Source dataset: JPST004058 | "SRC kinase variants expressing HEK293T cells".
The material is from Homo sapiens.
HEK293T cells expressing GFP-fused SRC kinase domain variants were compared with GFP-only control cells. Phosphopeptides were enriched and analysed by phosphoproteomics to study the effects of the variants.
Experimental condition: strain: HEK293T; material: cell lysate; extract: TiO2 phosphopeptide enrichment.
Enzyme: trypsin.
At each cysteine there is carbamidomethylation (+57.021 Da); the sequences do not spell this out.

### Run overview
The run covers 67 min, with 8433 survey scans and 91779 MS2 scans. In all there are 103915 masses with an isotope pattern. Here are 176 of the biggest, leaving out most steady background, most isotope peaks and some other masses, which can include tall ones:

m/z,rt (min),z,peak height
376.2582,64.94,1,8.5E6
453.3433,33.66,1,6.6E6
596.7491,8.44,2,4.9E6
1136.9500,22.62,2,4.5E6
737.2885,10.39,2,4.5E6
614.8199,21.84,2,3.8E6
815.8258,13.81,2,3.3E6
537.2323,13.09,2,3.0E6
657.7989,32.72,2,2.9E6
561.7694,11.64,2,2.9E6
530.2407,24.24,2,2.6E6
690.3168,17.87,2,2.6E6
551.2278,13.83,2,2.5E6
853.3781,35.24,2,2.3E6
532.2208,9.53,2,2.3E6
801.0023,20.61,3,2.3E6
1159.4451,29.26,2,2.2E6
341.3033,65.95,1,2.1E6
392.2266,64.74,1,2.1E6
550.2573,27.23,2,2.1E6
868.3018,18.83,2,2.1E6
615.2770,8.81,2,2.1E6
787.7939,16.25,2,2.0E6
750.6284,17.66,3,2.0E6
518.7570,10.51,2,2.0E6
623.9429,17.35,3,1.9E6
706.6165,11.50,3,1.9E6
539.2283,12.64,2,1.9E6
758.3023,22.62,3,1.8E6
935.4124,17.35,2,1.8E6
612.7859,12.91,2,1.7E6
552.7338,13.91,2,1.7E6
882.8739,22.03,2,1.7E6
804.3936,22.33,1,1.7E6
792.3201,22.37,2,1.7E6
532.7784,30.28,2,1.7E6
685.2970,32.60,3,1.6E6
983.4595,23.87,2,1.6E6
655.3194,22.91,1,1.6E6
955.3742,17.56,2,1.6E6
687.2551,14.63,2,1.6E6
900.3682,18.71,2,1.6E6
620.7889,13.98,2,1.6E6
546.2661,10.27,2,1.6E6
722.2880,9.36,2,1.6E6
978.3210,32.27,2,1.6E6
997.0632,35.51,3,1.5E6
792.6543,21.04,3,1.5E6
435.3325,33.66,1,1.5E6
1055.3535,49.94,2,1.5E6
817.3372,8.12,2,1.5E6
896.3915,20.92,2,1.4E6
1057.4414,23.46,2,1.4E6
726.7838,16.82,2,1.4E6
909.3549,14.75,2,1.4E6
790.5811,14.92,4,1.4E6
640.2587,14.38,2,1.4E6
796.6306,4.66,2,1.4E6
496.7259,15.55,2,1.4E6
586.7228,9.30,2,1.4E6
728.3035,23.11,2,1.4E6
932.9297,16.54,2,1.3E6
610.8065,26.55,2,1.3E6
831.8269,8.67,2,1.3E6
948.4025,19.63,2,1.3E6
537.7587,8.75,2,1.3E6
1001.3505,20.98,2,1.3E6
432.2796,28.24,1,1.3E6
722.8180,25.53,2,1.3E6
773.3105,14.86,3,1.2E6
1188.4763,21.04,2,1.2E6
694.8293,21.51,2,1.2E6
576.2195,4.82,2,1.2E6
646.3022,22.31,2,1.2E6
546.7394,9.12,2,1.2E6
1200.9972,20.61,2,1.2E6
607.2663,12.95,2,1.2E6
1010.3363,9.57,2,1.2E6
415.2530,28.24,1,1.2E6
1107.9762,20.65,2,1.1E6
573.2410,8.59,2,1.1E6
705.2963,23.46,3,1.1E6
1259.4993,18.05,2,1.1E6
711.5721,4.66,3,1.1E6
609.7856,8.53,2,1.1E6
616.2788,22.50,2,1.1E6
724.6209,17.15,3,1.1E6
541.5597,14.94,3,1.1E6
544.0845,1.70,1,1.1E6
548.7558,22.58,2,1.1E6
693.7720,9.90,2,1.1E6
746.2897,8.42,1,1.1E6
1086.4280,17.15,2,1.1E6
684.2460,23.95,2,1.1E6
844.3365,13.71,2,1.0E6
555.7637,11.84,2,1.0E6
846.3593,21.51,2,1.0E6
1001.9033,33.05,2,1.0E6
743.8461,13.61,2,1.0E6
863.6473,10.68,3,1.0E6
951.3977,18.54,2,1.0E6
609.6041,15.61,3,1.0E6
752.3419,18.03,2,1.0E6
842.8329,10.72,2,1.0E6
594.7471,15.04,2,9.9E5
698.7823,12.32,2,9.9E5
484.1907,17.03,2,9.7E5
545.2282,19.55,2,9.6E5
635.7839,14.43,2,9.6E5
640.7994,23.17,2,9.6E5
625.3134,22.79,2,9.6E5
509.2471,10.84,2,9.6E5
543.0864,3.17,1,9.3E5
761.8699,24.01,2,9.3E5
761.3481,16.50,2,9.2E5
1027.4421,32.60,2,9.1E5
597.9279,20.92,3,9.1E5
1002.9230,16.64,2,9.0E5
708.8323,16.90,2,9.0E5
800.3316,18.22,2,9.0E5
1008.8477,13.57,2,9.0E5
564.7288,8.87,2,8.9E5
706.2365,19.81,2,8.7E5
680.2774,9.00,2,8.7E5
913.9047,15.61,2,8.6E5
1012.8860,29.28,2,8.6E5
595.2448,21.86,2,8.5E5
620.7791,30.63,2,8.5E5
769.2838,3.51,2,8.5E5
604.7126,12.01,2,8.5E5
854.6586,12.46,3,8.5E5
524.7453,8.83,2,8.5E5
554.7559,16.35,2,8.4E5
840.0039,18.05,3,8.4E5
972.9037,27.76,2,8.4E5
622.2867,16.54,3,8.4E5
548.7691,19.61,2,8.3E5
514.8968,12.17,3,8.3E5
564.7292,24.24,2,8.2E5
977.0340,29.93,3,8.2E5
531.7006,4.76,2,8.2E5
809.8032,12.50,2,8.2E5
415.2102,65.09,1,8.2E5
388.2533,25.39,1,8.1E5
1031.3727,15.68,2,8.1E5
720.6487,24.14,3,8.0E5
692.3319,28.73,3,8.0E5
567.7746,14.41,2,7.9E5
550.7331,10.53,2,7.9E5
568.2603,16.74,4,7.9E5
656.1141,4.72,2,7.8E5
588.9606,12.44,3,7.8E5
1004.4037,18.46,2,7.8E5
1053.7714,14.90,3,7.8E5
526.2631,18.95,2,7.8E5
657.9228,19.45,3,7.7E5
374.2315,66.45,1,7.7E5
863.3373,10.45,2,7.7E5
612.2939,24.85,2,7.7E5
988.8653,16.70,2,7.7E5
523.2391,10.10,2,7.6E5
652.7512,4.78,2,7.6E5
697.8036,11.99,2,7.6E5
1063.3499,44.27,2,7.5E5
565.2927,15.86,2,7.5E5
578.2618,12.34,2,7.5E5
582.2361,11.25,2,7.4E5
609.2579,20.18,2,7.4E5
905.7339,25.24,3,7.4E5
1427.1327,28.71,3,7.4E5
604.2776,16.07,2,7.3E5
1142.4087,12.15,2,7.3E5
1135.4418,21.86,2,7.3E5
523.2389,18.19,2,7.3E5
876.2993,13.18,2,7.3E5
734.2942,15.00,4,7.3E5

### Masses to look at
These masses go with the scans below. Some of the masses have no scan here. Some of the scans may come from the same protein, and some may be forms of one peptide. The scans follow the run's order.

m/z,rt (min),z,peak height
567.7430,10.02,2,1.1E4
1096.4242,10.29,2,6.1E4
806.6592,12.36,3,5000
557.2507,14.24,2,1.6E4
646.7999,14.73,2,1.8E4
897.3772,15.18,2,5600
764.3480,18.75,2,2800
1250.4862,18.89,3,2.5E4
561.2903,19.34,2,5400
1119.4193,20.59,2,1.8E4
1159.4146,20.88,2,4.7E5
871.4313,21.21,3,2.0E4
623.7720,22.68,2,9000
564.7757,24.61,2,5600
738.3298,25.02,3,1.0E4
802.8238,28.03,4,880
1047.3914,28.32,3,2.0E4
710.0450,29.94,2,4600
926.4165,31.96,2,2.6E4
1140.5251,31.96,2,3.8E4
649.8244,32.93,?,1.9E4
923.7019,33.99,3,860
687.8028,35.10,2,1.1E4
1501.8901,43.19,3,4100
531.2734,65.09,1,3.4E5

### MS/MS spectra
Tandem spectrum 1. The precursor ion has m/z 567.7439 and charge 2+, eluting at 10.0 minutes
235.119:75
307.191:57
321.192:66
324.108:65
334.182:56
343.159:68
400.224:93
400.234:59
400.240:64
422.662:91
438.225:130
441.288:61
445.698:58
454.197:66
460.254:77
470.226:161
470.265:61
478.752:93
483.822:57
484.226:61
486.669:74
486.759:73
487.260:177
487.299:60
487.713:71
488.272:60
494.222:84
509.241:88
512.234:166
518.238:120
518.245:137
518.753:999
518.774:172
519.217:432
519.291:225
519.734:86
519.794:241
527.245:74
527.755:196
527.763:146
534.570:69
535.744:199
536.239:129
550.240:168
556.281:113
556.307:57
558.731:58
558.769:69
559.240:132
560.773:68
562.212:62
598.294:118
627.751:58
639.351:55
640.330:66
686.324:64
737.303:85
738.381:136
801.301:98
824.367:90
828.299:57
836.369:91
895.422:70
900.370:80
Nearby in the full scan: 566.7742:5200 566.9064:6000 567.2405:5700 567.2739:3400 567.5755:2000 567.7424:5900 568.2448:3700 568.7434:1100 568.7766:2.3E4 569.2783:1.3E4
Sequence: PHVM(+15.99)S(+79.97)PTNR (0.98)
Protein: Arginine-glutamic acid dipeptide repeats protein (RERE, Q9P2R6)
Peak labels:
235.119:75 b2
307.191:57 none
321.192:66 none
324.108:65 none
334.182:56 b3
343.159:68 none
400.224:93 none
400.234:59 none
400.240:64 none
422.662:91 none
438.225:130 none
441.288:61 none
445.698:58 none
454.197:66 none
460.254:77 none
470.226:161 y8-98(2+)
470.265:61 none
478.752:93 none
483.822:57 none
484.226:61 none
486.669:74 none
486.759:73 none
487.260:177 y4
487.299:60 none
487.713:71 none
488.272:60 none
494.222:84 none
509.241:88 none
512.234:166 none
518.238:120 none
518.245:137 none
518.753:999 precursor-98(2+)
518.774:172 none
519.217:432 y8(2+)
519.291:225 none
519.734:86 none
519.794:241 none
527.245:74 none
527.755:196 none
527.763:146 none
534.570:69 none
535.744:199 precursor-64(2+)
536.239:129 none
550.240:168 b5-98
556.281:113 y5-98
556.307:57 none
558.731:58 precursor-18(2+)
558.769:69 none
559.240:132 none
560.773:68 none
562.212:62 none
598.294:118 none
627.751:58 none
639.351:55 none
640.330:66 none
686.324:64 none
737.303:85 y6-64
738.381:136 none
801.301:98 y6
824.367:90 none
828.299:57 b7-18
836.369:91 y7-64
895.422:70 none
900.370:80 y7

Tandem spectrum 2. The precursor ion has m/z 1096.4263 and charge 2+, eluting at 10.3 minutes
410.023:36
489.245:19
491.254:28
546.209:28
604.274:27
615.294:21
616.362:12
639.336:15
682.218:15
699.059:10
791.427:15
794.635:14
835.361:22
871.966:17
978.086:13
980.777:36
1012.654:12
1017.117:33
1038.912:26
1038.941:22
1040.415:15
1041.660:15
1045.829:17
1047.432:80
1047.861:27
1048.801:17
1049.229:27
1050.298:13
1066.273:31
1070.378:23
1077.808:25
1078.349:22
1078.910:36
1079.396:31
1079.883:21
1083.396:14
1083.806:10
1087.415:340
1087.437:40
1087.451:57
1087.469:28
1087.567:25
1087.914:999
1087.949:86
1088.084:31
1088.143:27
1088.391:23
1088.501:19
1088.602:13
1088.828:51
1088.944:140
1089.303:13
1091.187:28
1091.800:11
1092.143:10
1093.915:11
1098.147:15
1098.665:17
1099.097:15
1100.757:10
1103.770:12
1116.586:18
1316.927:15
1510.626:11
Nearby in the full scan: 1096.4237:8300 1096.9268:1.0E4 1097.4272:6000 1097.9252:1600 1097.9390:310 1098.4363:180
Sequence: QRS(+79.97)DDESPSTSSGSSDADQR (0.40); or QRSDDES(+79.97)PSTSSGSSDADQR (0.10)
These differ only in where the modification sits.
Protein: Ubiquitin-conjugating enzyme E2 E3 (UBE2E3, Q969T4), if the peptide is right
Peak labels, assuming the first:
410.023:36 none
489.245:19 y4
491.254:28 none
546.209:28 none
604.274:27 y5
615.294:21 none
616.362:12 none
639.336:15 none
682.218:15 b5
699.059:10 none
791.427:15 none
794.635:14 none
835.361:22 y8
871.966:17 none
978.086:13 none
980.777:36 none
1012.654:12 none
1017.117:33 none
1038.912:26 none
1038.941:22 none
1040.415:15 none
1041.660:15 none
1045.829:17 none
1047.432:80 precursor-98(2+)
1047.861:27 none
1048.801:17 none
1049.229:27 none
1050.298:13 none
1066.273:31 none
1070.378:23 none
1077.808:25 none
1078.349:22 none
1078.910:36 none
1079.396:31 none
1079.883:21 none
1083.396:14 none
1083.806:10 none
1087.415:340 precursor-18(2+)
1087.437:40 none
1087.451:57 none
1087.469:28 none
1087.567:25 none
1087.914:999 precursor-17(2+)
1087.949:86 none
1088.084:31 none
1088.143:27 none
1088.391:23 none
1088.501:19 none
1088.602:13 none
1088.828:51 none
1088.944:140 none
1089.303:13 none
1091.187:28 none
1091.800:11 none
1092.143:10 none
1093.915:11 none
1098.147:15 none
1098.665:17 none
1099.097:15 none
1100.757:10 none
1103.770:12 none
1116.586:18 none
1316.927:15 none
1510.626:11 y15

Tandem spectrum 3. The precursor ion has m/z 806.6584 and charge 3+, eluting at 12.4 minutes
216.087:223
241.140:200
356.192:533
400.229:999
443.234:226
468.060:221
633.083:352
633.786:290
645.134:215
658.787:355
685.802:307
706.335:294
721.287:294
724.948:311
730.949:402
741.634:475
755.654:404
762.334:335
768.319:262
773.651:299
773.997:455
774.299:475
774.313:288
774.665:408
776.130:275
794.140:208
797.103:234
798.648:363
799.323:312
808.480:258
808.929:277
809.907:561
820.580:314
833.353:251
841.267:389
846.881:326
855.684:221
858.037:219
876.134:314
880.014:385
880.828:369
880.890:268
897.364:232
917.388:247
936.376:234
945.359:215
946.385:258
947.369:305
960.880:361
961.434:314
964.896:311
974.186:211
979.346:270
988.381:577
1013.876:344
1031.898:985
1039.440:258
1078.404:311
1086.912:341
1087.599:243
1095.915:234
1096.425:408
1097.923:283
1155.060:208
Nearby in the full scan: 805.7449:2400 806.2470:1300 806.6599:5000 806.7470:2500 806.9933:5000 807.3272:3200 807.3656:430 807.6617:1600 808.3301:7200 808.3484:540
Sequence: VQQSSESSTSS(+79.97)PS(+79.97)QHEATPGAR (0.15); or VQQSSESSTSS(+79.97)PSQHEAT(+79.97)PGAR (0.10); or VQQSSESSTS(+79.97)S(+79.97)PSQHEATPGAR (0.10); or VQQSSESSTSSPS(+79.97)QHEAT(+79.97)PGAR (0.05)
These differ only in where the modification sits.
Protein: Zinc finger CCCH domain-containing protein 11A (ZC3H11A, O75152) (or a close relative), if the peptide is right
Peak labels, assuming the first:
216.087:223 none
241.140:200 none
356.192:533 b3
400.229:999 y4
443.234:226 b4
468.060:221 none
633.083:352 none
633.786:290 none
645.134:215 none
658.787:355 none
685.802:307 none
706.335:294 none
721.287:294 none
724.948:311 none
730.949:402 y20(3+)
741.634:475 none
755.654:404 none
762.334:335 none
768.319:262 none
773.651:299 none
773.997:455 precursor-98(3+)
774.299:475 none
774.313:288 none
774.665:408 none
776.130:275 none
794.140:208 none
797.103:234 none
798.648:363 none
799.323:312 none
808.480:258 none
808.929:277 none
809.907:561 none
820.580:314 none
833.353:251 b8
841.267:389 none
846.881:326 none
855.684:221 none
858.037:219 none
876.134:314 none
880.014:385 none
880.828:369 none
880.890:268 none
897.364:232 none
917.388:247 b9-17
936.376:234 none
945.359:215 none
946.385:258 none
947.369:305 none
960.880:361 b18-98(2+)
961.434:314 none
964.896:311 none
974.186:211 none
979.346:270 none
988.381:577 y18(2+)
1013.876:344 none
1031.898:985 y19(2+)
1039.440:258 none
1078.404:311 b20-17(2+)
1086.912:341 b20(2+)
1087.599:243 none
1095.915:234 y20(2+)
1096.425:408 y20(2+) isotope
1097.923:283 none
1155.060:208 none

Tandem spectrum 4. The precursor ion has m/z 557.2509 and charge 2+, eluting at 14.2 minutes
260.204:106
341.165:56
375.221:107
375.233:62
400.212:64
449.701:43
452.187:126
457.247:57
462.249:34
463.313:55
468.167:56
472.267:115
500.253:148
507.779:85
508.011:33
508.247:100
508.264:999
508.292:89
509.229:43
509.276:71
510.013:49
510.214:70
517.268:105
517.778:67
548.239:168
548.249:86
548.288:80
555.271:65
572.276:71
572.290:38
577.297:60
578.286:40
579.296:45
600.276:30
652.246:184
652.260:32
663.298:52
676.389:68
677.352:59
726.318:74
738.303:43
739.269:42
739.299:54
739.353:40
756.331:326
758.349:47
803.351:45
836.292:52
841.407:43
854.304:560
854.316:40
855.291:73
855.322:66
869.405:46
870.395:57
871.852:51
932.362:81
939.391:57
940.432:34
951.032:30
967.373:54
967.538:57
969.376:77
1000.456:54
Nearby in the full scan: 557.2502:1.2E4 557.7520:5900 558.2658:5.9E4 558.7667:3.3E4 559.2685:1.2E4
Sequence: RNSVDS(+79.97)DLK (0.60); or RNS(+79.97)VDSDLK (0.35)
These differ only in where the modification sits.
Protein: SMC5-SMC6 complex localization factor protein 2 (SLF2, Q8IX21)
Peak labels, assuming the first:
260.204:106 none
341.165:56 none
375.221:107 y3
375.233:62 none
400.212:64 none
449.701:43 none
452.187:126 none
457.247:57 b4
462.249:34 none
463.313:55 none
468.167:56 none
472.267:115 none
500.253:148 none
507.779:85 none
508.011:33 none
508.247:100 none
508.264:999 precursor-98(2+)
508.292:89 none
509.229:43 none
509.276:71 none
510.013:49 none
510.214:70 none
517.268:105 none
517.778:67 none
548.239:168 none
548.249:86 precursor-18(2+)
548.288:80 none
555.271:65 none
572.276:71 b5
572.290:38 none
577.297:60 none
578.286:40 none
579.296:45 none
600.276:30 none
652.246:184 none
652.260:32 none
663.298:52 none
676.389:68 none
677.352:59 none
726.318:74 none
738.303:43 y6-18
739.269:42 b6
739.299:54 y6-17
739.353:40 none
756.331:326 y6
758.349:47 none
803.351:45 none
836.292:52 b7-18
841.407:43 none
854.304:560 b7
854.316:40 none
855.291:73 none
855.322:66 none
869.405:46 b8-98
870.395:57 none
871.852:51 none
932.362:81 none
939.391:57 y8-18
940.432:34 none
951.032:30 none
967.373:54 b8
967.538:57 none
969.376:77 none
1000.456:54 none

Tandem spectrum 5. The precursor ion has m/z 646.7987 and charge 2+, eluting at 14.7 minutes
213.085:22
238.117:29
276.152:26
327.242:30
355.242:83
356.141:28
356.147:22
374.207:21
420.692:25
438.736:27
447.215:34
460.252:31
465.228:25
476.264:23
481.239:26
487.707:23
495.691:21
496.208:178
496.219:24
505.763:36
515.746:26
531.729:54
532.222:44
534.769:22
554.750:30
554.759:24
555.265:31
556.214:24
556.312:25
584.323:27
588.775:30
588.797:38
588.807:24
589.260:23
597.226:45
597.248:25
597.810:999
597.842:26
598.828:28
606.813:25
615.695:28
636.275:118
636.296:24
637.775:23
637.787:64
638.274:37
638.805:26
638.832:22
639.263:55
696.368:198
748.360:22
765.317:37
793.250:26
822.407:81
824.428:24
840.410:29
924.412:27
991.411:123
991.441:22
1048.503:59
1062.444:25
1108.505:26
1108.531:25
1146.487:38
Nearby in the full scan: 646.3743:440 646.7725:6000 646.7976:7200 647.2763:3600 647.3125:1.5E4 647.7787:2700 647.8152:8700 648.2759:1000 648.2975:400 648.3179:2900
Sequence: RVVPEDGS(+79.97)PEK (0.98)
Protein: A-kinase anchor protein 17A (AKAP17A, Q02040)
Peak labels:
213.085:22 none
238.117:29 none
276.152:26 y2
327.242:30 none
355.242:83 b3
356.141:28 none
356.147:22 none
374.207:21 none
420.692:25 y8-98(2+)
438.736:27 none
447.215:34 none
460.252:31 none
465.228:25 none
476.264:23 none
481.239:26 none
487.707:23 none
495.691:21 none
496.208:178 none
496.219:24 none
505.763:36 none
515.746:26 none
531.729:54 none
532.222:44 none
534.769:22 none
554.750:30 none
554.759:24 none
555.265:31 none
556.214:24 none
556.312:25 none
584.323:27 none
588.775:30 none
588.797:38 none
588.807:24 none
589.260:23 none
597.226:45 y5
597.248:25 none
597.810:999 precursor-98(2+)
597.842:26 none
598.828:28 none
606.813:25 none
615.695:28 none
636.275:118 none
636.296:24 none
637.775:23 none
637.787:64 precursor-18(2+)
638.274:37 precursor-17(2+)
638.805:26 none
638.832:22 none
639.263:55 none
696.368:198 b6
748.360:22 none
765.317:37 none
793.250:26 none
822.407:81 b8-98
824.428:24 none
840.410:29 none
924.412:27 none
991.411:123 none
991.441:22 none
1048.503:59 b10-98
1062.444:25 none
1108.505:26 none
1108.531:25 none
1146.487:38 b10

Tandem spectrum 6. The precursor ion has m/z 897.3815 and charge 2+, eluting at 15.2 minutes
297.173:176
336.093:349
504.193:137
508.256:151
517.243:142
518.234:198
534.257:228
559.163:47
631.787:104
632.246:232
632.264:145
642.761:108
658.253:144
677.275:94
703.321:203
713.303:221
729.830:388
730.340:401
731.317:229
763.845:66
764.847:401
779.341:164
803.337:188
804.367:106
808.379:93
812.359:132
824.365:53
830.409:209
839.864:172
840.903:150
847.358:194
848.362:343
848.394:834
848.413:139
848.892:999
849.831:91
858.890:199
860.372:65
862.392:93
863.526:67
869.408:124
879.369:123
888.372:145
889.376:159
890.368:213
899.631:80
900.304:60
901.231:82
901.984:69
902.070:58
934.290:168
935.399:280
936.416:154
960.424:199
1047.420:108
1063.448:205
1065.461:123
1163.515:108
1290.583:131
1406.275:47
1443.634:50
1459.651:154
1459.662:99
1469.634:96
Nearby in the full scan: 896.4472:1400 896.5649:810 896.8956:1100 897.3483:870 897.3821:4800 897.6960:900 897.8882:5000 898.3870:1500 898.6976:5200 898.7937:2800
Sequence: PAS(+79.97)PAQVQSSQDGGCPK (0.80)
Protein: RNA exonuclease 1 homolog (REXO1, Q8N1G1), if the peptide is right
Peak labels:
297.173:176 none
336.093:349 b3
504.193:137 b5
508.256:151 none
517.243:142 none
518.234:198 y5
534.257:228 b6-98
559.163:47 none
631.787:104 none
632.246:232 b6
632.264:145 none
642.761:108 none
658.253:144 none
677.275:94 none
703.321:203 a7
713.303:221 b7-18
729.830:388 y14(2+)
730.340:401 none
731.317:229 b7
763.845:66 none
764.847:401 none
779.341:164 none
803.337:188 none
804.367:106 none
808.379:93 none
812.359:132 none
824.365:53 none
830.409:209 none
839.864:172 y16-18(2+)
840.903:150 none
847.358:194 none
848.362:343 y8
848.394:834 precursor-98(2+)
848.413:139 b9-98
848.892:999 precursor-98(2+) isotope
849.831:91 none
858.890:199 none
860.372:65 none
862.392:93 none
863.526:67 none
869.408:124 none
879.369:123 none
888.372:145 precursor-18(2+)
889.376:159 none
890.368:213 none
899.631:80 none
900.304:60 none
901.231:82 none
901.984:69 none
902.070:58 none
934.290:168 none
935.399:280 y9
936.416:154 none
960.424:199 none
1047.420:108 none
1063.448:205 y10
1065.461:123 none
1163.515:108 none
1290.583:131 y12
1406.275:47 none
1443.634:50 none
1459.651:154 none
1459.662:99 none
1469.634:96 none

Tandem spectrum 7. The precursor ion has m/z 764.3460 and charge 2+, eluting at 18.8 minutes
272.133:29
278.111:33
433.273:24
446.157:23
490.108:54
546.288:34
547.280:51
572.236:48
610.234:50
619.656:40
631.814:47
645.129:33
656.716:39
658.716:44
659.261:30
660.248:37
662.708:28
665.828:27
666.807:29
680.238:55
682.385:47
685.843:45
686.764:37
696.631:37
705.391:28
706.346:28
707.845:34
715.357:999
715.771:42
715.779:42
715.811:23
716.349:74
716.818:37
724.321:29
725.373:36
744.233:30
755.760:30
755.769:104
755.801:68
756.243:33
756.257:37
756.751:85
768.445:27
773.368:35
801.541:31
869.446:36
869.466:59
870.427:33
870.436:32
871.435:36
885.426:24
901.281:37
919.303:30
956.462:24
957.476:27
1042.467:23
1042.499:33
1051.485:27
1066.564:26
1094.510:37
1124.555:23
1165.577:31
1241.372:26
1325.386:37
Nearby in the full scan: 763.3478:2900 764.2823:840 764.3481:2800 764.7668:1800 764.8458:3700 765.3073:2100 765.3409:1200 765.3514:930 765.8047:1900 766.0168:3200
Sequence: VSPAHS(+79.97)PPENGLDK (0.50); or VS(+79.97)PAHSPPENGLDK (0.10)
These differ only in where the modification sits.
Protein: Transducin-like enhancer protein 3 (TLE3, Q04726), if the peptide is right
Peak labels, assuming the first:
272.133:29 none
278.111:33 none
433.273:24 none
446.157:23 none
490.108:54 none
546.288:34 y5
547.280:51 none
572.236:48 none
610.234:50 none
619.656:40 none
631.814:47 none
645.129:33 none
656.716:39 none
658.716:44 none
659.261:30 b6
660.248:37 none
662.708:28 none
665.828:27 y13-98(2+)
666.807:29 none
680.238:55 none
682.385:47 none
685.843:45 none
686.764:37 none
696.631:37 none
705.391:28 none
706.346:28 none
707.845:34 none
715.357:999 precursor-98(2+)
715.771:42 none
715.779:42 none
715.811:23 none
716.349:74 none
716.818:37 none
724.321:29 none
725.373:36 none
744.233:30 none
755.760:30 none
755.769:104 none
755.801:68 none
756.243:33 none
756.257:37 none
756.751:85 none
768.445:27 none
773.368:35 none
801.541:31 none
869.446:36 y8
869.466:59 none
870.427:33 none
870.436:32 none
871.435:36 none
885.426:24 none
901.281:37 none
919.303:30 none
956.462:24 none
957.476:27 none
1042.467:23 none
1042.499:33 none
1051.485:27 none
1066.564:26 none
1094.510:37 none
1124.555:23 none
1165.577:31 none
1241.372:26 none
1325.386:37 none

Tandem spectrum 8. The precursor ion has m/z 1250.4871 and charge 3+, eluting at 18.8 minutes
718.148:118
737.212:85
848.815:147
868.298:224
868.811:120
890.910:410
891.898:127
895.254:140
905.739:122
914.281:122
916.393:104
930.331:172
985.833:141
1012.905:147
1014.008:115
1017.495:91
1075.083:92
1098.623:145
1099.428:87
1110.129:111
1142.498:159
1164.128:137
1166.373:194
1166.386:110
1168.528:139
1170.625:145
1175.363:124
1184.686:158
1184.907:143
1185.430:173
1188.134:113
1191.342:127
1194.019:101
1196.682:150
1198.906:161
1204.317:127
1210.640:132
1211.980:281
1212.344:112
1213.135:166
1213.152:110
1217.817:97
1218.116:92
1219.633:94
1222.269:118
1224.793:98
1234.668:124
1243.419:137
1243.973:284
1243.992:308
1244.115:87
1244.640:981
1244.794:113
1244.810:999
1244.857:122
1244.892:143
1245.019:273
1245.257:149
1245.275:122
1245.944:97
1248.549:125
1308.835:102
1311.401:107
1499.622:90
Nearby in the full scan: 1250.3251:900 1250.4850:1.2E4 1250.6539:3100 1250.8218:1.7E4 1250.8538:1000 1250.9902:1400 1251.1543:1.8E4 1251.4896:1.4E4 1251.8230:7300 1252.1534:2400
Sequence: no confident match

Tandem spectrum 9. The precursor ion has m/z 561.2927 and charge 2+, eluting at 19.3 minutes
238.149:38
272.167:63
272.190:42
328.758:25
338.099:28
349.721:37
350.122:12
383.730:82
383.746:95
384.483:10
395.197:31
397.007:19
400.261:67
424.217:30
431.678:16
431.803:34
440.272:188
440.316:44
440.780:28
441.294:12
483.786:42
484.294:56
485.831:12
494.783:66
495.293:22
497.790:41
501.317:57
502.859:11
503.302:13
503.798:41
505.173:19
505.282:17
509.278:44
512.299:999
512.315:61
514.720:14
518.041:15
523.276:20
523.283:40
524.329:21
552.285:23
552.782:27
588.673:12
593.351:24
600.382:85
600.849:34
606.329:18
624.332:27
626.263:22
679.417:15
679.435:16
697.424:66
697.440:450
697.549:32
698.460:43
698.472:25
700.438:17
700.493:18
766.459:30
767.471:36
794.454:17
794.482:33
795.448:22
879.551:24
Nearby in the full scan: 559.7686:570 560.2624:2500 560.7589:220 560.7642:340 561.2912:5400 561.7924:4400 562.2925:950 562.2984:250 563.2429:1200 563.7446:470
Sequence: GSLS(+79.97)PVTKPR (0.99)
Protein: Glutamate receptor-interacting protein 1 (GRIP1, Q9Y3R0)
Peak labels:
238.149:38 none
272.167:63 y2
272.190:42 none
328.758:25 none
338.099:28 none
349.721:37 none
350.122:12 none
383.730:82 y7-98(2+)
383.746:95 none
384.483:10 none
395.197:31 none
397.007:19 none
400.261:67 y3
424.217:30 b5-98
431.678:16 none
431.803:34 none
440.272:188 y8-98(2+)
440.316:44 none
440.780:28 none
441.294:12 none
483.786:42 y9-98(2+)
484.294:56 y4-17
485.831:12 none
494.783:66 none
495.293:22 none
497.790:41 none
501.317:57 y4
502.859:11 none
503.302:13 none
503.798:41 none
505.173:19 none
505.282:17 none
509.278:44 none
512.299:999 precursor-98(2+)
512.315:61 none
514.720:14 none
518.041:15 none
523.276:20 none
523.283:40 b6-98
524.329:21 none
552.285:23 precursor-18(2+)
552.782:27 precursor-17(2+)
588.673:12 none
593.351:24 none
600.382:85 y5
600.849:34 none
606.329:18 none
624.332:27 b7-98
626.263:22 none
679.417:15 y6-18
679.435:16 none
697.424:66 none
697.440:450 y6
697.549:32 none
698.460:43 none
698.472:25 none
700.438:17 none
700.493:18 none
766.459:30 y7-98
767.471:36 none
794.454:17 none
794.482:33 none
795.448:22 none
879.551:24 y8-98

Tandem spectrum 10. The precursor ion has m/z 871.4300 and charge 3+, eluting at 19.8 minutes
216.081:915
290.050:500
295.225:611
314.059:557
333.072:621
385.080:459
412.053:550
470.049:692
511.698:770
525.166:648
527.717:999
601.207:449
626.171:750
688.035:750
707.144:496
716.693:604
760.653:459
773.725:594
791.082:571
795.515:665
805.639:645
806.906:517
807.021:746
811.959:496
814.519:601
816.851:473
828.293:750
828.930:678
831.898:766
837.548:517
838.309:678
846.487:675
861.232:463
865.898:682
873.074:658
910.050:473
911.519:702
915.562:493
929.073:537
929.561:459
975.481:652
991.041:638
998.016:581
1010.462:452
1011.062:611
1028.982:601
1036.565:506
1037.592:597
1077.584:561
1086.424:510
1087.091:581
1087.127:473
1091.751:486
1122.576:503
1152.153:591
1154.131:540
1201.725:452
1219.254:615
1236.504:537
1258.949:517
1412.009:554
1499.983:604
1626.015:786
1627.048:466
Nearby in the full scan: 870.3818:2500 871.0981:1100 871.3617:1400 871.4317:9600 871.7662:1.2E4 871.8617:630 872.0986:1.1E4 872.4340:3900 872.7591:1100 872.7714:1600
Sequence: no peptide assigned

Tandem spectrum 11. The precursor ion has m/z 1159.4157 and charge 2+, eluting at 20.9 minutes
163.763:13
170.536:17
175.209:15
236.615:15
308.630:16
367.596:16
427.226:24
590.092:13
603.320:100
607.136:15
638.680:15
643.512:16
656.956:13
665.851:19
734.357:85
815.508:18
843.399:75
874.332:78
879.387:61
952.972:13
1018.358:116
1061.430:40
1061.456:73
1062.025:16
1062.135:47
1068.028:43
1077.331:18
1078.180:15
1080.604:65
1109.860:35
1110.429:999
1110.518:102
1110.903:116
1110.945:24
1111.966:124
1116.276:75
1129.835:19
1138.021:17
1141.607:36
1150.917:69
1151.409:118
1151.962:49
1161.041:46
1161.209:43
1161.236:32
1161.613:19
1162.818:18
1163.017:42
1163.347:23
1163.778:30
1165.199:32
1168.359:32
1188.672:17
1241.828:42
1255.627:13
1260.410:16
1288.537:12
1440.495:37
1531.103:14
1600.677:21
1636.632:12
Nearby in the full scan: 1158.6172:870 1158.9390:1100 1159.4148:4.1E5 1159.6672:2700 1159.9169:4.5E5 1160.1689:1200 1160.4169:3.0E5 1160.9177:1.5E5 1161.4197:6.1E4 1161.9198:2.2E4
Sequence: unassigned

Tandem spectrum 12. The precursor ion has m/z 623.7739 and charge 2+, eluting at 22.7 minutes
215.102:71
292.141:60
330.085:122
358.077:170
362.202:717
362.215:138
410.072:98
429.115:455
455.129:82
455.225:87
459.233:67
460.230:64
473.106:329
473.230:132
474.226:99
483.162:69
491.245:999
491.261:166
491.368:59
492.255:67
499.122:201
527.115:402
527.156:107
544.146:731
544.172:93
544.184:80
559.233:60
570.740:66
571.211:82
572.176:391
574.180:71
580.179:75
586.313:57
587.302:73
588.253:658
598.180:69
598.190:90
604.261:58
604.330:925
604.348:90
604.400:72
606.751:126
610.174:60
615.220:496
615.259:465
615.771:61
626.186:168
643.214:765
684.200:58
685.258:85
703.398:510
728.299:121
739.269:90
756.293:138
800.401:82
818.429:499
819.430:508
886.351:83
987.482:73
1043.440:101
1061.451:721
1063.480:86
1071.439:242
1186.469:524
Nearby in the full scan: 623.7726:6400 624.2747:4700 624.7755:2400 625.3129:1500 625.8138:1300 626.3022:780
Sequence: ANY(+79.97)DVLESQK (0.99)
Protein: 26S proteasome non-ATPase regulatory subunit 9 (PSMD9, O00233)
Peak labels:
215.102:71 DV internal
292.141:60 none
330.085:122 NY(+79.97)-28 internal
358.077:170 NY(+79.97) internal
362.202:717 y3
362.215:138 none
410.072:98 none
429.115:455 b3
455.129:82 none
455.225:87 none
459.233:67 none
460.230:64 none
473.106:329 NY(+79.97)D internal
473.230:132 y4-18
474.226:99 y4-17
483.162:69 none
491.245:999 y4
491.261:166 none
491.368:59 none
492.255:67 none
499.122:201 none
527.115:402 b4-17
527.156:107 none
544.146:731 b4
544.172:93 none
544.184:80 none
559.233:60 none
570.740:66 none
571.211:82 none
572.176:391 NY(+79.97)DV internal
574.180:71 none
580.179:75 none
586.313:57 y5-18
587.302:73 y5-17
588.253:658 y9(2+)
598.180:69 none
598.190:90 none
604.261:58 none
604.330:925 y5
604.348:90 none
604.400:72 none
606.751:126 none
610.174:60 none
615.220:496 a5
615.259:465 precursor-17(2+)
615.771:61 none
626.186:168 b5-17
643.214:765 b5
684.200:58 none
685.258:85 none
703.398:510 y6
728.299:121 a6
739.269:90 b6-17
756.293:138 b6
800.401:82 y7-18
818.429:499 y7
819.430:508 y7 isotope
886.351:83 none
987.482:73 none
1043.440:101 y8-18
1061.451:721 y8
1063.480:86 none
1071.439:242 none
1186.469:524 none

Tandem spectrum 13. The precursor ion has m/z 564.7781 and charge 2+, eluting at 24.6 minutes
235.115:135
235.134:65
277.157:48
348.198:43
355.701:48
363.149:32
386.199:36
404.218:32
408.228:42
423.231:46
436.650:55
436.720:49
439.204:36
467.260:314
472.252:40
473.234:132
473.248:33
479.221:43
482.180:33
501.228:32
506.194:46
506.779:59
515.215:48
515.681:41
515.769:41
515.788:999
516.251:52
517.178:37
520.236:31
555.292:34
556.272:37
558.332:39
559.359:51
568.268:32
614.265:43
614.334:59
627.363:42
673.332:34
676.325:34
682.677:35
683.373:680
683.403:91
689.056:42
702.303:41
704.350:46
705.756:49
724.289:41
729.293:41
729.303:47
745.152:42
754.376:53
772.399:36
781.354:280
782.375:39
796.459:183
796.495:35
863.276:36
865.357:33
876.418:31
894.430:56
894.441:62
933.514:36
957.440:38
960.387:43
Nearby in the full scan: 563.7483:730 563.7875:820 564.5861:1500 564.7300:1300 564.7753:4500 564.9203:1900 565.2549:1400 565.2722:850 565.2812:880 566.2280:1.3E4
Sequence: PHLPLS(+79.97)QEK (0.99)
Protein: SMC5-SMC6 complex localization factor protein 2 (SLF2, Q8IX21)
Peak labels:
235.115:135 b2
235.134:65 none
277.157:48 none
348.198:43 b3
355.701:48 none
363.149:32 none
386.199:36 y3-18
404.218:32 y3
408.228:42 none
423.231:46 none
436.650:55 none
436.720:49 none
439.204:36 y7-17(2+)
467.260:314 y8-98(2+)
472.252:40 none
473.234:132 y4-98
473.248:33 none
479.221:43 none
482.180:33 none
501.228:32 none
506.194:46 none
506.779:59 none
515.215:48 none
515.681:41 none
515.769:41 none
515.788:999 precursor-98(2+)
516.251:52 y8(2+)
517.178:37 none
520.236:31 none
555.292:34 none
556.272:37 precursor-17(2+)
558.332:39 b5
559.359:51 none
568.268:32 none
614.265:43 none
614.334:59 none
627.363:42 b6-98
673.332:34 none
676.325:34 none
682.677:35 none
683.373:680 y6-98
683.403:91 none
689.056:42 none
702.303:41 none
704.350:46 none
705.756:49 none
724.289:41 none
729.293:41 none
729.303:47 none
745.152:42 none
754.376:53 none
772.399:36 none
781.354:280 y6
782.375:39 none
796.459:183 y7-98
796.495:35 none
863.276:36 none
865.357:33 none
876.418:31 y7-18
894.430:56 y7
894.441:62 none
933.514:36 y8-98
957.440:38 none
960.387:43 none

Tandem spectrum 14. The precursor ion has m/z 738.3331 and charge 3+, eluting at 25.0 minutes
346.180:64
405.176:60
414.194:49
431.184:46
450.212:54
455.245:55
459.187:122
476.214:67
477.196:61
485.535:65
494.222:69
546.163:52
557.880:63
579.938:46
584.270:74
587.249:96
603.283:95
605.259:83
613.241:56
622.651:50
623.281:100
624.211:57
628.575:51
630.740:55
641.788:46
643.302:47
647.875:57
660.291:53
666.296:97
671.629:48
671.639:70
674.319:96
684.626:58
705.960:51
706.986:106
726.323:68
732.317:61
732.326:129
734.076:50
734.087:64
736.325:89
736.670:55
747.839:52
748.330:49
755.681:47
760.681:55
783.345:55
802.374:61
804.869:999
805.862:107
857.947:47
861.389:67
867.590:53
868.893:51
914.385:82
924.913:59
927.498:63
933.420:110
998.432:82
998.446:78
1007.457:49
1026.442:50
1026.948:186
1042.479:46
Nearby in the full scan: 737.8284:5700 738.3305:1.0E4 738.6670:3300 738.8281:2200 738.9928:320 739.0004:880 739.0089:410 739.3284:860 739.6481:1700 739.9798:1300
Sequence: EAFEQPQTSSTPPRDLDS(+79.97)K (0.65); or EAFEQPQTSST(+79.97)PPRDLDSK (0.10); or EAFEQPQTSS(+79.97)TPPRDLDSK (0.05)
These differ only in where the modification sits.
Protein: Dual specificity mitogen-activated protein kinase kinase 6 (MAP2K6, P52564)
Peak labels, assuming the first:
346.180:64 none
405.176:60 FEQ internal
414.194:49 none
431.184:46 none
450.212:54 none
455.245:55 y8-98(2+)
459.187:122 b4-18
476.214:67 AFEQ internal
477.196:61 b4
485.535:65 none
494.222:69 none
546.163:52 none
557.880:63 none
579.938:46 none
584.270:74 none
587.249:96 b5-18
603.283:95 none
605.259:83 b5
613.241:56 none
622.651:50 none
623.281:100 none
624.211:57 none
628.575:51 none
630.740:55 none
641.788:46 y11(2+)
643.302:47 none
647.875:57 none
660.291:53 none
666.296:97 none
671.629:48 none
671.639:70 y17(3+)
674.319:96 none
684.626:58 none
705.960:51 none
706.986:106 none
726.323:68 none
732.317:61 none
732.326:129 precursor-18(3+)
734.076:50 none
734.087:64 none
736.325:89 none
736.670:55 none
747.839:52 none
748.330:49 none
755.681:47 none
760.681:55 none
783.345:55 none
802.374:61 none
804.869:999 y14(2+)
805.862:107 none
857.947:47 none
861.389:67 none
867.590:53 none
868.893:51 y15(2+)
914.385:82 b8-17
924.913:59 y16-17(2+)
927.498:63 none
933.420:110 y16(2+)
998.432:82 y17-17(2+)
998.446:78 none
1007.457:49 y8
1026.442:50 none
1026.948:186 none
1042.479:46 y18(2+)

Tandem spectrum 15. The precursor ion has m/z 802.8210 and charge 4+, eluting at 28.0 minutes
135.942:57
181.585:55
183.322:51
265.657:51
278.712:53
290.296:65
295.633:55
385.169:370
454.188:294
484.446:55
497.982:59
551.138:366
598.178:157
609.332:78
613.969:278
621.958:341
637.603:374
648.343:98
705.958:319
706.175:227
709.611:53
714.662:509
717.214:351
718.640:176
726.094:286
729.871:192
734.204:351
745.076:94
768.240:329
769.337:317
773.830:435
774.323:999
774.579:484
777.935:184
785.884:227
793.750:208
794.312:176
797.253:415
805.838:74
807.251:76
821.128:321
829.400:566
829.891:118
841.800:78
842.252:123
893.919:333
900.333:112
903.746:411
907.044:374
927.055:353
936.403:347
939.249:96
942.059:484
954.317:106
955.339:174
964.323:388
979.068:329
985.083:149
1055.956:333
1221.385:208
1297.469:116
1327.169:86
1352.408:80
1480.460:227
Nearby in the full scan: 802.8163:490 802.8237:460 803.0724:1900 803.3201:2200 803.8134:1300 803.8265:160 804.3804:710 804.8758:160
Sequence: GTEPS(+79.97)TDGETS(+79.97)EAESNYSVSEHHDTILR (0.40); or GTEPS(+79.97)TDGET(+79.97)SEAESNYSVSEHHDTILR (0.10); or GTEPS(+79.97)T(+79.97)DGETSEAESNYSVSEHHDTILR (0.10); or GT(+79.97)EPSTDGETS(+79.97)EAESNYSVSEHHDTILR (0.10)
These differ only in where the modification sits.
Protein: Deoxynucleotidyltransferase terminal-interacting protein 2 (DNTTIP2, Q5QJE6), if the peptide is right
Peak labels, assuming the first:
135.942:57 none
181.585:55 none
183.322:51 none
265.657:51 none
278.712:53 none
290.296:65 none
295.633:55 none
385.169:370 b4
454.188:294 b5-98
484.446:55 none
497.982:59 none
551.138:366 none
598.178:157 none
609.332:78 none
613.969:278 none
621.958:341 none
637.603:374 none
648.343:98 none
705.958:319 none
706.175:227 none
709.611:53 none
714.662:509 none
717.214:351 none
718.640:176 y18(3+)
726.094:286 none
729.871:192 none
734.204:351 none
745.076:94 none
768.240:329 b7
769.337:317 none
773.830:435 none
774.323:999 none
774.579:484 none
777.935:184 none
785.884:227 y13(2+)
793.750:208 none
794.312:176 none
797.253:415 none
805.838:74 none
807.251:76 b8-18
821.128:321 none
829.400:566 y14(2+)
829.891:118 none
841.800:78 none
842.252:123 none
893.919:333 y15(2+)
900.333:112 none
903.746:411 none
907.044:374 none
927.055:353 none
936.403:347 none
939.249:96 none
942.059:484 none
954.317:106 b9
955.339:174 none
964.323:388 none
979.068:329 none
985.083:149 none
1055.956:333 none
1221.385:208 none
1297.469:116 none
1327.169:86 none
1352.408:80 none
1480.460:227 none

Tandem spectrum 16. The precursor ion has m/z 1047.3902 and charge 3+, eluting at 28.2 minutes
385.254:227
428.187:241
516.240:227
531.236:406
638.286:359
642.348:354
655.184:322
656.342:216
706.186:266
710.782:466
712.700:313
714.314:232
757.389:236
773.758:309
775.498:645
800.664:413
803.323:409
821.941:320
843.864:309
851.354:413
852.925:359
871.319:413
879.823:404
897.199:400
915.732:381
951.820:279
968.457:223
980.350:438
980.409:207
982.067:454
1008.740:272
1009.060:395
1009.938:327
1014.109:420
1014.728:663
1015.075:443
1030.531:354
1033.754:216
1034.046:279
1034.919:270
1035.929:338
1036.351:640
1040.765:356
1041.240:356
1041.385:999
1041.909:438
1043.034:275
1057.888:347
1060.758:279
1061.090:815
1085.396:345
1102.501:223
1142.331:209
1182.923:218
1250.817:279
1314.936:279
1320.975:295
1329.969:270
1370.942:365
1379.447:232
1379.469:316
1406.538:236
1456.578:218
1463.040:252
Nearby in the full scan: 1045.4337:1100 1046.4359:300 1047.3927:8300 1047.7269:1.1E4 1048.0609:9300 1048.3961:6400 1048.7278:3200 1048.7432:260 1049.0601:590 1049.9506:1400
Sequence: SQSDLDDQHDY(+79.97)DSVAS(+79.97)DEDTDQEPLR (0.25); or SQSDLDDQHDYDS(+79.97)VAS(+79.97)DEDTDQEPLR (0.15); or SQS(+79.97)DLDDQHDYDSVAS(+79.97)DEDTDQEPLR (0.10); or SQSDLDDQHDY(+79.97)DS(+79.97)VASDEDTDQEPLR (0.10)
These differ only in where the modification sits.
Protein: ARF GTPase-activating protein GIT1 (GIT1, Q9Y2X7), if the peptide is right
Peak labels, assuming the first:
385.254:227 y3
428.187:241 none
516.240:227 none
531.236:406 b5
638.286:359 none
642.348:354 y5
655.184:322 none
656.342:216 none
706.186:266 none
710.782:466 none
712.700:313 none
714.314:232 none
757.389:236 y6
773.758:309 none
775.498:645 none
800.664:413 none
803.323:409 none
821.941:320 none
843.864:309 none
851.354:413 none
852.925:359 none
871.319:413 none
879.823:404 none
897.199:400 none
915.732:381 none
951.820:279 none
968.457:223 none
980.350:438 none
980.409:207 none
982.067:454 none
1008.740:272 none
1009.060:395 none
1009.938:327 none
1014.109:420 none
1014.728:663 precursor-98(3+)
1015.075:443 none
1030.531:354 none
1033.754:216 none
1034.046:279 none
1034.919:270 none
1035.929:338 none
1036.351:640 none
1040.765:356 none
1041.240:356 none
1041.385:999 precursor-18(3+)
1041.909:438 none
1043.034:275 none
1057.888:347 y17(2+)
1060.758:279 none
1061.090:815 none
1085.396:345 none
1102.501:223 y9
1142.331:209 none
1182.923:218 none
1250.817:279 none
1314.936:279 none
1320.975:295 none
1329.969:270 none
1370.942:365 none
1379.447:232 none
1379.469:316 none
1406.538:236 none
1456.578:218 none
1463.040:252 y24(2+)

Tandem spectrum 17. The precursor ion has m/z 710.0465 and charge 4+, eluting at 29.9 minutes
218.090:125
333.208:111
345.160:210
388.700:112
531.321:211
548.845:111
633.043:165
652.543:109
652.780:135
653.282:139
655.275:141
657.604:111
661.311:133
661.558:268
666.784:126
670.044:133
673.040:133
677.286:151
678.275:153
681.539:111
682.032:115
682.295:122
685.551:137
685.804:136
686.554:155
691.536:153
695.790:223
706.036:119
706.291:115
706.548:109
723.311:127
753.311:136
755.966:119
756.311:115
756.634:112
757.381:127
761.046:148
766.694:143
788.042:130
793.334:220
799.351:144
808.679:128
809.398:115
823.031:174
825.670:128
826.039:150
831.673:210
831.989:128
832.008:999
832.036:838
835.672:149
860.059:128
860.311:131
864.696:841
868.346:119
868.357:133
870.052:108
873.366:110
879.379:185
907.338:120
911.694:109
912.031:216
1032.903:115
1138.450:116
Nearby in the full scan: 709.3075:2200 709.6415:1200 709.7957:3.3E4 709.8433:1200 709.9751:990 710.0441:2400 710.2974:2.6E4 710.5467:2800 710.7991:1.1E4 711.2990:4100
Sequence: NMVDLVNTHHLHS(+79.97)S(+79.97)SDDEDDRLK (0.20); or NMVDLVNTHHLHS(+79.97)SS(+79.97)DDEDDRLK (0.20); or NMVDLVNTHHLHSS(+79.97)S(+79.97)DDEDDRLK (0.15)
These differ only in where the modification sits.
Protein: Serine/threonine-protein phosphatase 6 regulatory subunit 1 (PPP6R1, Q9UPN7), if the peptide is right
Peak labels, assuming the first:
218.090:125 none
333.208:111 none
345.160:210 b3
388.700:112 none
531.321:211 y4
548.845:111 none
633.043:165 none
652.543:109 none
652.780:135 none
653.282:139 none
655.275:141 none
657.604:111 none
661.311:133 none
661.558:268 none
666.784:126 none
670.044:133 none
673.040:133 none
677.286:151 none
678.275:153 none
681.539:111 none
682.032:115 none
682.295:122 none
685.551:137 precursor-98(4+)
685.804:136 precursor-98(4+) isotope
686.554:155 none
691.536:153 none
695.790:223 none
706.036:119 none
706.291:115 none
706.548:109 none
723.311:127 none
753.311:136 none
755.966:119 none
756.311:115 none
756.634:112 none
757.381:127 y6-18
761.046:148 none
766.694:143 none
788.042:130 none
793.334:220 y19(3+)
799.351:144 none
808.679:128 none
809.398:115 none
823.031:174 none
825.670:128 none
826.039:150 none
831.673:210 y20(3+)
831.989:128 none
832.008:999 none
832.036:838 none
835.672:149 none
860.059:128 none
860.311:131 none
864.696:841 y21(3+)
868.346:119 none
868.357:133 none
870.052:108 none
873.366:110 none
879.379:185 none
907.338:120 y14(2+)
911.694:109 none
912.031:216 none
1032.903:115 none
1138.450:116 none

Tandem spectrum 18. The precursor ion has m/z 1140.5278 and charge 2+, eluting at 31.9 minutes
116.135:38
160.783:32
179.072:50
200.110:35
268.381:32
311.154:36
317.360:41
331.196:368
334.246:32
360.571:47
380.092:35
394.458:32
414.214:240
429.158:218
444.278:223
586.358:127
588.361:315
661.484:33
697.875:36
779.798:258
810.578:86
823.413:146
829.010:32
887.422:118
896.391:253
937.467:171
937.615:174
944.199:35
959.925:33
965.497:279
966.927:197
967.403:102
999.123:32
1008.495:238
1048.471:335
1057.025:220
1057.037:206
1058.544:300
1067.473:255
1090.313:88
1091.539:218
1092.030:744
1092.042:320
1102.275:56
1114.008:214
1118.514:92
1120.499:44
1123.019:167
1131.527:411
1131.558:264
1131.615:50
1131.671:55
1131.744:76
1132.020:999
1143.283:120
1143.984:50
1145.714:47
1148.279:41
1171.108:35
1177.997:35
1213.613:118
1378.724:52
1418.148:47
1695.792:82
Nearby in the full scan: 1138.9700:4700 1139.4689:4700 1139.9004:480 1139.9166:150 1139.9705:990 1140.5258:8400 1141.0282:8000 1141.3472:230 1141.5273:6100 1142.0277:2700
Sequence: S(+79.97)PSTTYLHTPTPSEDAAIPSK (0.75); or SPSTTYLHT(+79.97)PTPSEDAAIPSK (0.10)
These differ only in where the modification sits.
Protein: Chromatin assembly factor 1 subunit A (CHAF1A, Q13111)
Peak labels, assuming the first:
116.135:38 none
160.783:32 none
179.072:50 none
200.110:35 none
268.381:32 none
311.154:36 none
317.360:41 none
331.196:368 y3
334.246:32 none
360.571:47 none
380.092:35 none
394.458:32 none
414.214:240 YLH internal
429.158:218 PSED internal
444.278:223 y4
586.358:127 y6
588.361:315 none
661.484:33 none
697.875:36 none
779.798:258 none
810.578:86 none
823.413:146 none
829.010:32 none
887.422:118 none
896.391:253 none
937.467:171 none
937.615:174 none
944.199:35 none
959.925:33 none
965.497:279 none
966.927:197 none
967.403:102 b8
999.123:32 none
1008.495:238 y19(2+)
1048.471:335 none
1057.025:220 y20(2+)
1057.037:206 none
1058.544:300 none
1067.473:255 b20(2+)
1090.313:88 none
1091.539:218 precursor-98(2+)
1092.030:744 none
1092.042:320 precursor-98(2+) isotope
1102.275:56 none
1114.008:214 none
1118.514:92 none
1120.499:44 none
1123.019:167 none
1131.527:411 precursor-18(2+)
1131.558:264 none
1131.615:50 none
1131.671:55 none
1131.744:76 none
1132.020:999 precursor-17(2+)
1143.283:120 none
1143.984:50 none
1145.714:47 none
1148.279:41 none
1171.108:35 none
1177.997:35 none
1213.613:118 none
1378.724:52 none
1418.148:47 none
1695.792:82 none

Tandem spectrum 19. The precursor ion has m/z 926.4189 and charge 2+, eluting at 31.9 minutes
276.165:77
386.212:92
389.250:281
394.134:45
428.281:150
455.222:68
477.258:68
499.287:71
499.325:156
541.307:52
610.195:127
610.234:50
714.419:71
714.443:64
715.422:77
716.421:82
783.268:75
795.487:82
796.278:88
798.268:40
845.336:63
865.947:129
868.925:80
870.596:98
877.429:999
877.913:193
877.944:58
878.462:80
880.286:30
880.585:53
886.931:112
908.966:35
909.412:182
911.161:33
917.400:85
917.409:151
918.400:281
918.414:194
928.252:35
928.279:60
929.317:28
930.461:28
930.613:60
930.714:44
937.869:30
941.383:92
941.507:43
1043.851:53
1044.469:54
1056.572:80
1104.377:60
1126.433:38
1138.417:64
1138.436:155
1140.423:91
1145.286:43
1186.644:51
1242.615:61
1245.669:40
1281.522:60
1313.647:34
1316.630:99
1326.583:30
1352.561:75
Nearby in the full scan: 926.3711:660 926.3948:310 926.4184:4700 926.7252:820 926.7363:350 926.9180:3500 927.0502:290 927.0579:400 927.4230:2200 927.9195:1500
Sequence: GRNDS(+79.97)GEENVPLDLTR (0.90)
Protein: Rapamycin-insensitive companion of mTOR (RICTOR, Q6R327)
Peak labels:
276.165:77 y2
386.212:92 none
389.250:281 y3
394.134:45 none
428.281:150 none
455.222:68 none
477.258:68 none
499.287:71 none
499.325:156 none
541.307:52 none
610.195:127 b5
610.234:50 none
714.419:71 y6
714.443:64 none
715.422:77 none
716.421:82 none
783.268:75 none
795.487:82 y7-18
796.278:88 b7
798.268:40 none
845.336:63 none
865.947:129 none
868.925:80 none
870.596:98 none
877.429:999 precursor-98(2+)
877.913:193 none
877.944:58 none
878.462:80 none
880.286:30 none
880.585:53 none
886.931:112 none
908.966:35 none
909.412:182 none
911.161:33 none
917.400:85 none
917.409:151 precursor-18(2+)
918.400:281 none
918.414:194 none
928.252:35 none
928.279:60 none
929.317:28 none
930.461:28 none
930.613:60 none
930.714:44 none
937.869:30 none
941.383:92 b9-98
941.507:43 none
1043.851:53 none
1044.469:54 none
1056.572:80 y9
1104.377:60 none
1126.433:38 none
1138.417:64 b10
1138.436:155 none
1140.423:91 none
1145.286:43 none
1186.644:51 none
1242.615:61 y11
1245.669:40 none
1281.522:60 none
1313.647:34 none
1316.630:99 none
1326.583:30 none
1352.561:75 none

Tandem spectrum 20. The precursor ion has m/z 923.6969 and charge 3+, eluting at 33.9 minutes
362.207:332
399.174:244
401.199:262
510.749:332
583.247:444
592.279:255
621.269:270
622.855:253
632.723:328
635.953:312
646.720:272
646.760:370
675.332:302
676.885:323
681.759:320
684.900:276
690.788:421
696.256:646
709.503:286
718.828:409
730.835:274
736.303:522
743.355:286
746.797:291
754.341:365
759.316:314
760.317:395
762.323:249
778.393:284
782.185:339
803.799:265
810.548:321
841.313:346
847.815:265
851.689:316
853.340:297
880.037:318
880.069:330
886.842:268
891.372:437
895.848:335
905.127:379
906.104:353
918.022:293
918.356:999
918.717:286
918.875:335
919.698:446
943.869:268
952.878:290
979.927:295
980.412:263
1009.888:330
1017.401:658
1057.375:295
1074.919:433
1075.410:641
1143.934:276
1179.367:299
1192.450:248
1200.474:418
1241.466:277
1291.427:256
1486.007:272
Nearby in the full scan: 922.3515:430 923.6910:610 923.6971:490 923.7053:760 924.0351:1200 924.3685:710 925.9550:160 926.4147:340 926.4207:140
Sequence: Y(+79.97)DSDGDKSDDLVVDVSNEDPAT(+79.97)PR (0.40); or YDS(+79.97)DGDKSDDLVVDVSNEDPAT(+79.97)PR (0.20); or YDSDGDKS(+79.97)DDLVVDVSNEDPAT(+79.97)PR (0.15); or YDSDGDKSDDLVVDVS(+79.97)NEDPAT(+79.97)PR (0.10)
These differ only in where the modification sits.
Protein: Transducin-like enhancer protein 3 (TLE3, Q04726)
Peak labels, assuming the first:
362.207:332 none
399.174:244 none
401.199:262 none
510.749:332 none
583.247:444 y10(2+)
592.279:255 none
621.269:270 y5
622.855:253 none
632.723:328 none
635.953:312 none
646.720:272 none
646.760:370 none
675.332:302 none
676.885:323 none
681.759:320 none
684.900:276 none
690.788:421 none
696.256:646 none
709.503:286 none
718.828:409 none
730.835:274 y13-18(2+)
736.303:522 y6
743.355:286 none
746.797:291 none
754.341:365 none
759.316:314 none
760.317:395 none
762.323:249 none
778.393:284 none
782.185:339 none
803.799:265 none
810.548:321 none
841.313:346 none
847.815:265 none
851.689:316 none
853.340:297 none
880.037:318 none
880.069:330 none
886.842:268 b16-18(2+)
891.372:437 none
895.848:335 b16(2+)
905.127:379 none
906.104:353 none
918.022:293 precursor-17(3+)
918.356:999 none
918.717:286 none
918.875:335 none
919.698:446 none
943.869:268 b17-18(2+)
952.878:290 b17(2+)
979.927:295 none
980.412:263 none
1009.888:330 none
1017.401:658 b18(2+)
1057.375:295 none
1074.919:433 b19(2+)
1075.410:641 none
1143.934:276 none
1179.367:299 none
1192.450:248 none
1200.474:418 b22-98(2+)
1241.466:277 none
1291.427:256 b11
1486.007:272 none

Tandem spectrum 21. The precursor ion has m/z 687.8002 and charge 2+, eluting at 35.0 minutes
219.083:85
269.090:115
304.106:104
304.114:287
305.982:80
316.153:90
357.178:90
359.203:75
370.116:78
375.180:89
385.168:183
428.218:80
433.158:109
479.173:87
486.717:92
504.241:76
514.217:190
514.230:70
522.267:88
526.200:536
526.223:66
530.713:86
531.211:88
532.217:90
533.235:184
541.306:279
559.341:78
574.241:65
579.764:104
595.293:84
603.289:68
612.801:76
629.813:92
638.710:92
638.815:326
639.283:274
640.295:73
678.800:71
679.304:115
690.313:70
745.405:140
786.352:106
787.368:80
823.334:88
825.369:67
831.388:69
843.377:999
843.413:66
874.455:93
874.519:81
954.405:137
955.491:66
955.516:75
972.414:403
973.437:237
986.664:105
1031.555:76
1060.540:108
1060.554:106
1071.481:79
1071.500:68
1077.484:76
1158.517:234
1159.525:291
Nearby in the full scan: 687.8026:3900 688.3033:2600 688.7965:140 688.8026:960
Sequence: SESVEGFLS(+79.97)PSR (0.85); or SESVEGFLSPS(+79.97)R (0.10)
These differ only in where the modification sits.
Protein: Calmodulin-regulated spectrin-associated protein 2 (CAMSAP2, Q08AD1)
Peak labels, assuming the first:
219.083:85 none
269.090:115 none
304.106:104 none
304.114:287 b3
305.982:80 none
316.153:90 none
357.178:90 none
359.203:75 y3
370.116:78 none
375.180:89 none
385.168:183 b4-18
428.218:80 y4-98
433.158:109 none
479.173:87 none
486.717:92 y8(2+)
504.241:76 none
514.217:190 b5-18
514.230:70 none
522.267:88 none
526.200:536 y4
526.223:66 none
530.713:86 none
531.211:88 none
532.217:90 b5
533.235:184 none
541.306:279 y5-98
559.341:78 none
574.241:65 none
579.764:104 y10(2+)
595.293:84 y11-98(2+)
603.289:68 none
612.801:76 none
629.813:92 none
638.710:92 none
638.815:326 precursor-98(2+)
639.283:274 y5
640.295:73 none
678.800:71 precursor-18(2+)
679.304:115 precursor-18(2+) isotope
690.313:70 none
745.405:140 y7-98
786.352:106 y6
787.368:80 none
823.334:88 none
825.369:67 y7-18
831.388:69 b8-18
843.377:999 y7
843.413:66 none
874.455:93 y8-98
874.519:81 none
954.405:137 y8-18
955.491:66 none
955.516:75 none
972.414:403 y8
973.437:237 none
986.664:105 none
1031.555:76 none
1060.540:108 y10-98
1060.554:106 none
1071.481:79 y9
1071.500:68 none
1077.484:76 none
1158.517:234 y10
1159.525:291 y10 isotope

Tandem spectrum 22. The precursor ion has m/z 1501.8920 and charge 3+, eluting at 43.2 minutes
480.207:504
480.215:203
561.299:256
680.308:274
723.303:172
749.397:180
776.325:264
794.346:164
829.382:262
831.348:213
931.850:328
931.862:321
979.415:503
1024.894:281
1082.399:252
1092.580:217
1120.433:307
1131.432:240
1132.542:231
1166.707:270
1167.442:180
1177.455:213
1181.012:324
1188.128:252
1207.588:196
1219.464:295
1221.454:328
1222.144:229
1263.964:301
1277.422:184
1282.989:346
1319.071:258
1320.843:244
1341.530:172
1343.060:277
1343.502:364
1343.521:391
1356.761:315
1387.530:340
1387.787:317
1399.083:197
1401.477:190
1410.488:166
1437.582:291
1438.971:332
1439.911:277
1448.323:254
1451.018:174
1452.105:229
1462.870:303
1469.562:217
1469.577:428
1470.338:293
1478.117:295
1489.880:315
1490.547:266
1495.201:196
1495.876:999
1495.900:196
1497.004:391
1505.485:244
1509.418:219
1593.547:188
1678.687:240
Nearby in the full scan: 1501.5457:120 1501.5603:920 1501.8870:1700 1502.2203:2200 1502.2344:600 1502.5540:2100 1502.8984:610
Sequence: TQSYPTDWS(+79.97)DDESNNPFSSTDAN(+0.98)GDSNPFDDDAT(+79.97)SGTEVR isolated at M+1 (0.10); or TQSYPTDWS(+79.97)DDESNNPFSSTDANGDSNPFDDDATS(+79.97)GTEVR isolated at M+2 (0.05); or TQSYPTDWS(+79.97)DDESN(+0.98)NPFSSTDANGDSNPFDDDAT(+79.97)SGTEVR isolated at M+1 (0.05); or TQSYPTDWS(+79.97)DDESNN(+0.98)PFSSTDANGDSNPFDDDAT(+79.97)SGTEVR isolated at M+1 (0.05)
Protein: Protein kinase C and casein kinase substrate in neurons protein 2 (PACSIN2, Q9UNF0), if the peptide is right
Peak labels, assuming the first:
480.207:504 b4
480.215:203 none
561.299:256 y5
680.308:274 none
723.303:172 none
749.397:180 none
776.325:264 none
794.346:164 none
829.382:262 none
831.348:213 none
931.850:328 none
931.862:321 y17(2+)
979.415:503 b8
1024.894:281 y19(2+)
1082.399:252 y20(2+)
1092.580:217 none
1120.433:307 none
1131.432:240 none
1132.542:231 none
1166.707:270 none
1167.442:180 y22-18(2+)
1177.455:213 none
1181.012:324 none
1188.128:252 none
1207.588:196 none
1219.464:295 none
1221.454:328 none
1222.144:229 none
1263.964:301 none
1277.422:184 none
1282.989:346 none
1319.071:258 none
1320.843:244 none
1341.530:172 none
1343.060:277 none
1343.502:364 none
1343.521:391 none
1356.761:315 none
1387.530:340 none
1387.787:317 none
1399.083:197 none
1401.477:190 none
1410.488:166 none
1437.582:291 none
1438.971:332 none
1439.911:277 none
1448.323:254 none
1451.018:174 none
1452.105:229 none
1462.870:303 none
1469.562:217 none
1469.577:428 none
1470.338:293 none
1478.117:295 none
1489.880:315 none
1490.547:266 y28-18(2+)
1495.201:196 none
1495.876:999 precursor-17(3+)
1495.900:196 none
1497.004:391 none
1505.485:244 b12
1509.418:219 none
1593.547:188 none
1678.687:240 none

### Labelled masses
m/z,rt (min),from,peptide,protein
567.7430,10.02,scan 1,PHVM(+15.99)S(+79.97)PTNR,RERE
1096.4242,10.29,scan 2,QRS(+79.97)DDESPSTSSGSSDADQR (only a guess),"UBE2E3, if the peptide is right"
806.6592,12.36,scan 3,VQQSSESSTSS(+79.97)PS(+79.97)QHEATPGAR (only a guess),"ZC3H11A (or a close relative), if the peptide is right"
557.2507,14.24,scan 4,RNSVDS(+79.97)DLK (site uncertain),SLF2
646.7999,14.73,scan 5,RVVPEDGS(+79.97)PEK,AKAP17A
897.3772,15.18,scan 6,PAS(+79.97)PAQVQSSQDGGCPK (uncertain),"REXO1, if the peptide is right"
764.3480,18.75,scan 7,VSPAHS(+79.97)PPENGLDK (only a guess),"TLE3, if the peptide is right"
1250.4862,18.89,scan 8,unassigned,-
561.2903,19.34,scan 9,GSLS(+79.97)PVTKPR,GRIP1
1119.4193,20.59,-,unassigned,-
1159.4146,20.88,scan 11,unassigned,-
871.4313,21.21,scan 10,unassigned,-
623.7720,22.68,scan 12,ANY(+79.97)DVLESQK,PSMD9
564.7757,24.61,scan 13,PHLPLS(+79.97)QEK,SLF2
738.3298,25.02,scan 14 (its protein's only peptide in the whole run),EAFEQPQTSSTPPRDLDS(+79.97)K (site uncertain),MAP2K6 (rests on one peptide)
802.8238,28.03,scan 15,GTEPS(+79.97)TDGETS(+79.97)EAESNYSVSEHHDTILR (only a guess),"DNTTIP2, if the peptide is right"
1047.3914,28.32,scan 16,SQSDLDDQHDY(+79.97)DSVAS(+79.97)DEDTDQEPLR (only a guess),"GIT1, if the peptide is right"
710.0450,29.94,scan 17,NMVDLVNTHHLHS(+79.97)S(+79.97)SDDEDDRLK (only a guess),"PPP6R1, if the peptide is right"
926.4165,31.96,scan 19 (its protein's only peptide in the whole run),GRNDS(+79.97)GEENVPLDLTR,RICTOR (rests on one peptide)
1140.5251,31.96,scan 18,S(+79.97)PSTTYLHTPTPSEDAAIPSK (site uncertain),CHAF1A
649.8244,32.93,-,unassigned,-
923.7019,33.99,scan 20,Y(+79.97)DSDGDKSDDLVVDVSNEDPAT(+79.97)PR (site uncertain),TLE3
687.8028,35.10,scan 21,SESVEGFLS(+79.97)PSR (site uncertain),CAMSAP2
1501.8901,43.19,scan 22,TQSYPTDWS(+79.97)DDESNNPFSSTDAN(+0.98)GDSNPFDDDAT(+79.97)SGTEVR isolated at M+1 (only a guess),"PACSIN2, if the peptide is right"
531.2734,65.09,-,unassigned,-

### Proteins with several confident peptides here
- Scans 4 and 13: 2 peptides of SMC5-SMC6 complex localization factor protein 2 (SLF2, Q8IX21). These scans cover residues 338-346 and 439-447 of its 1173 residues.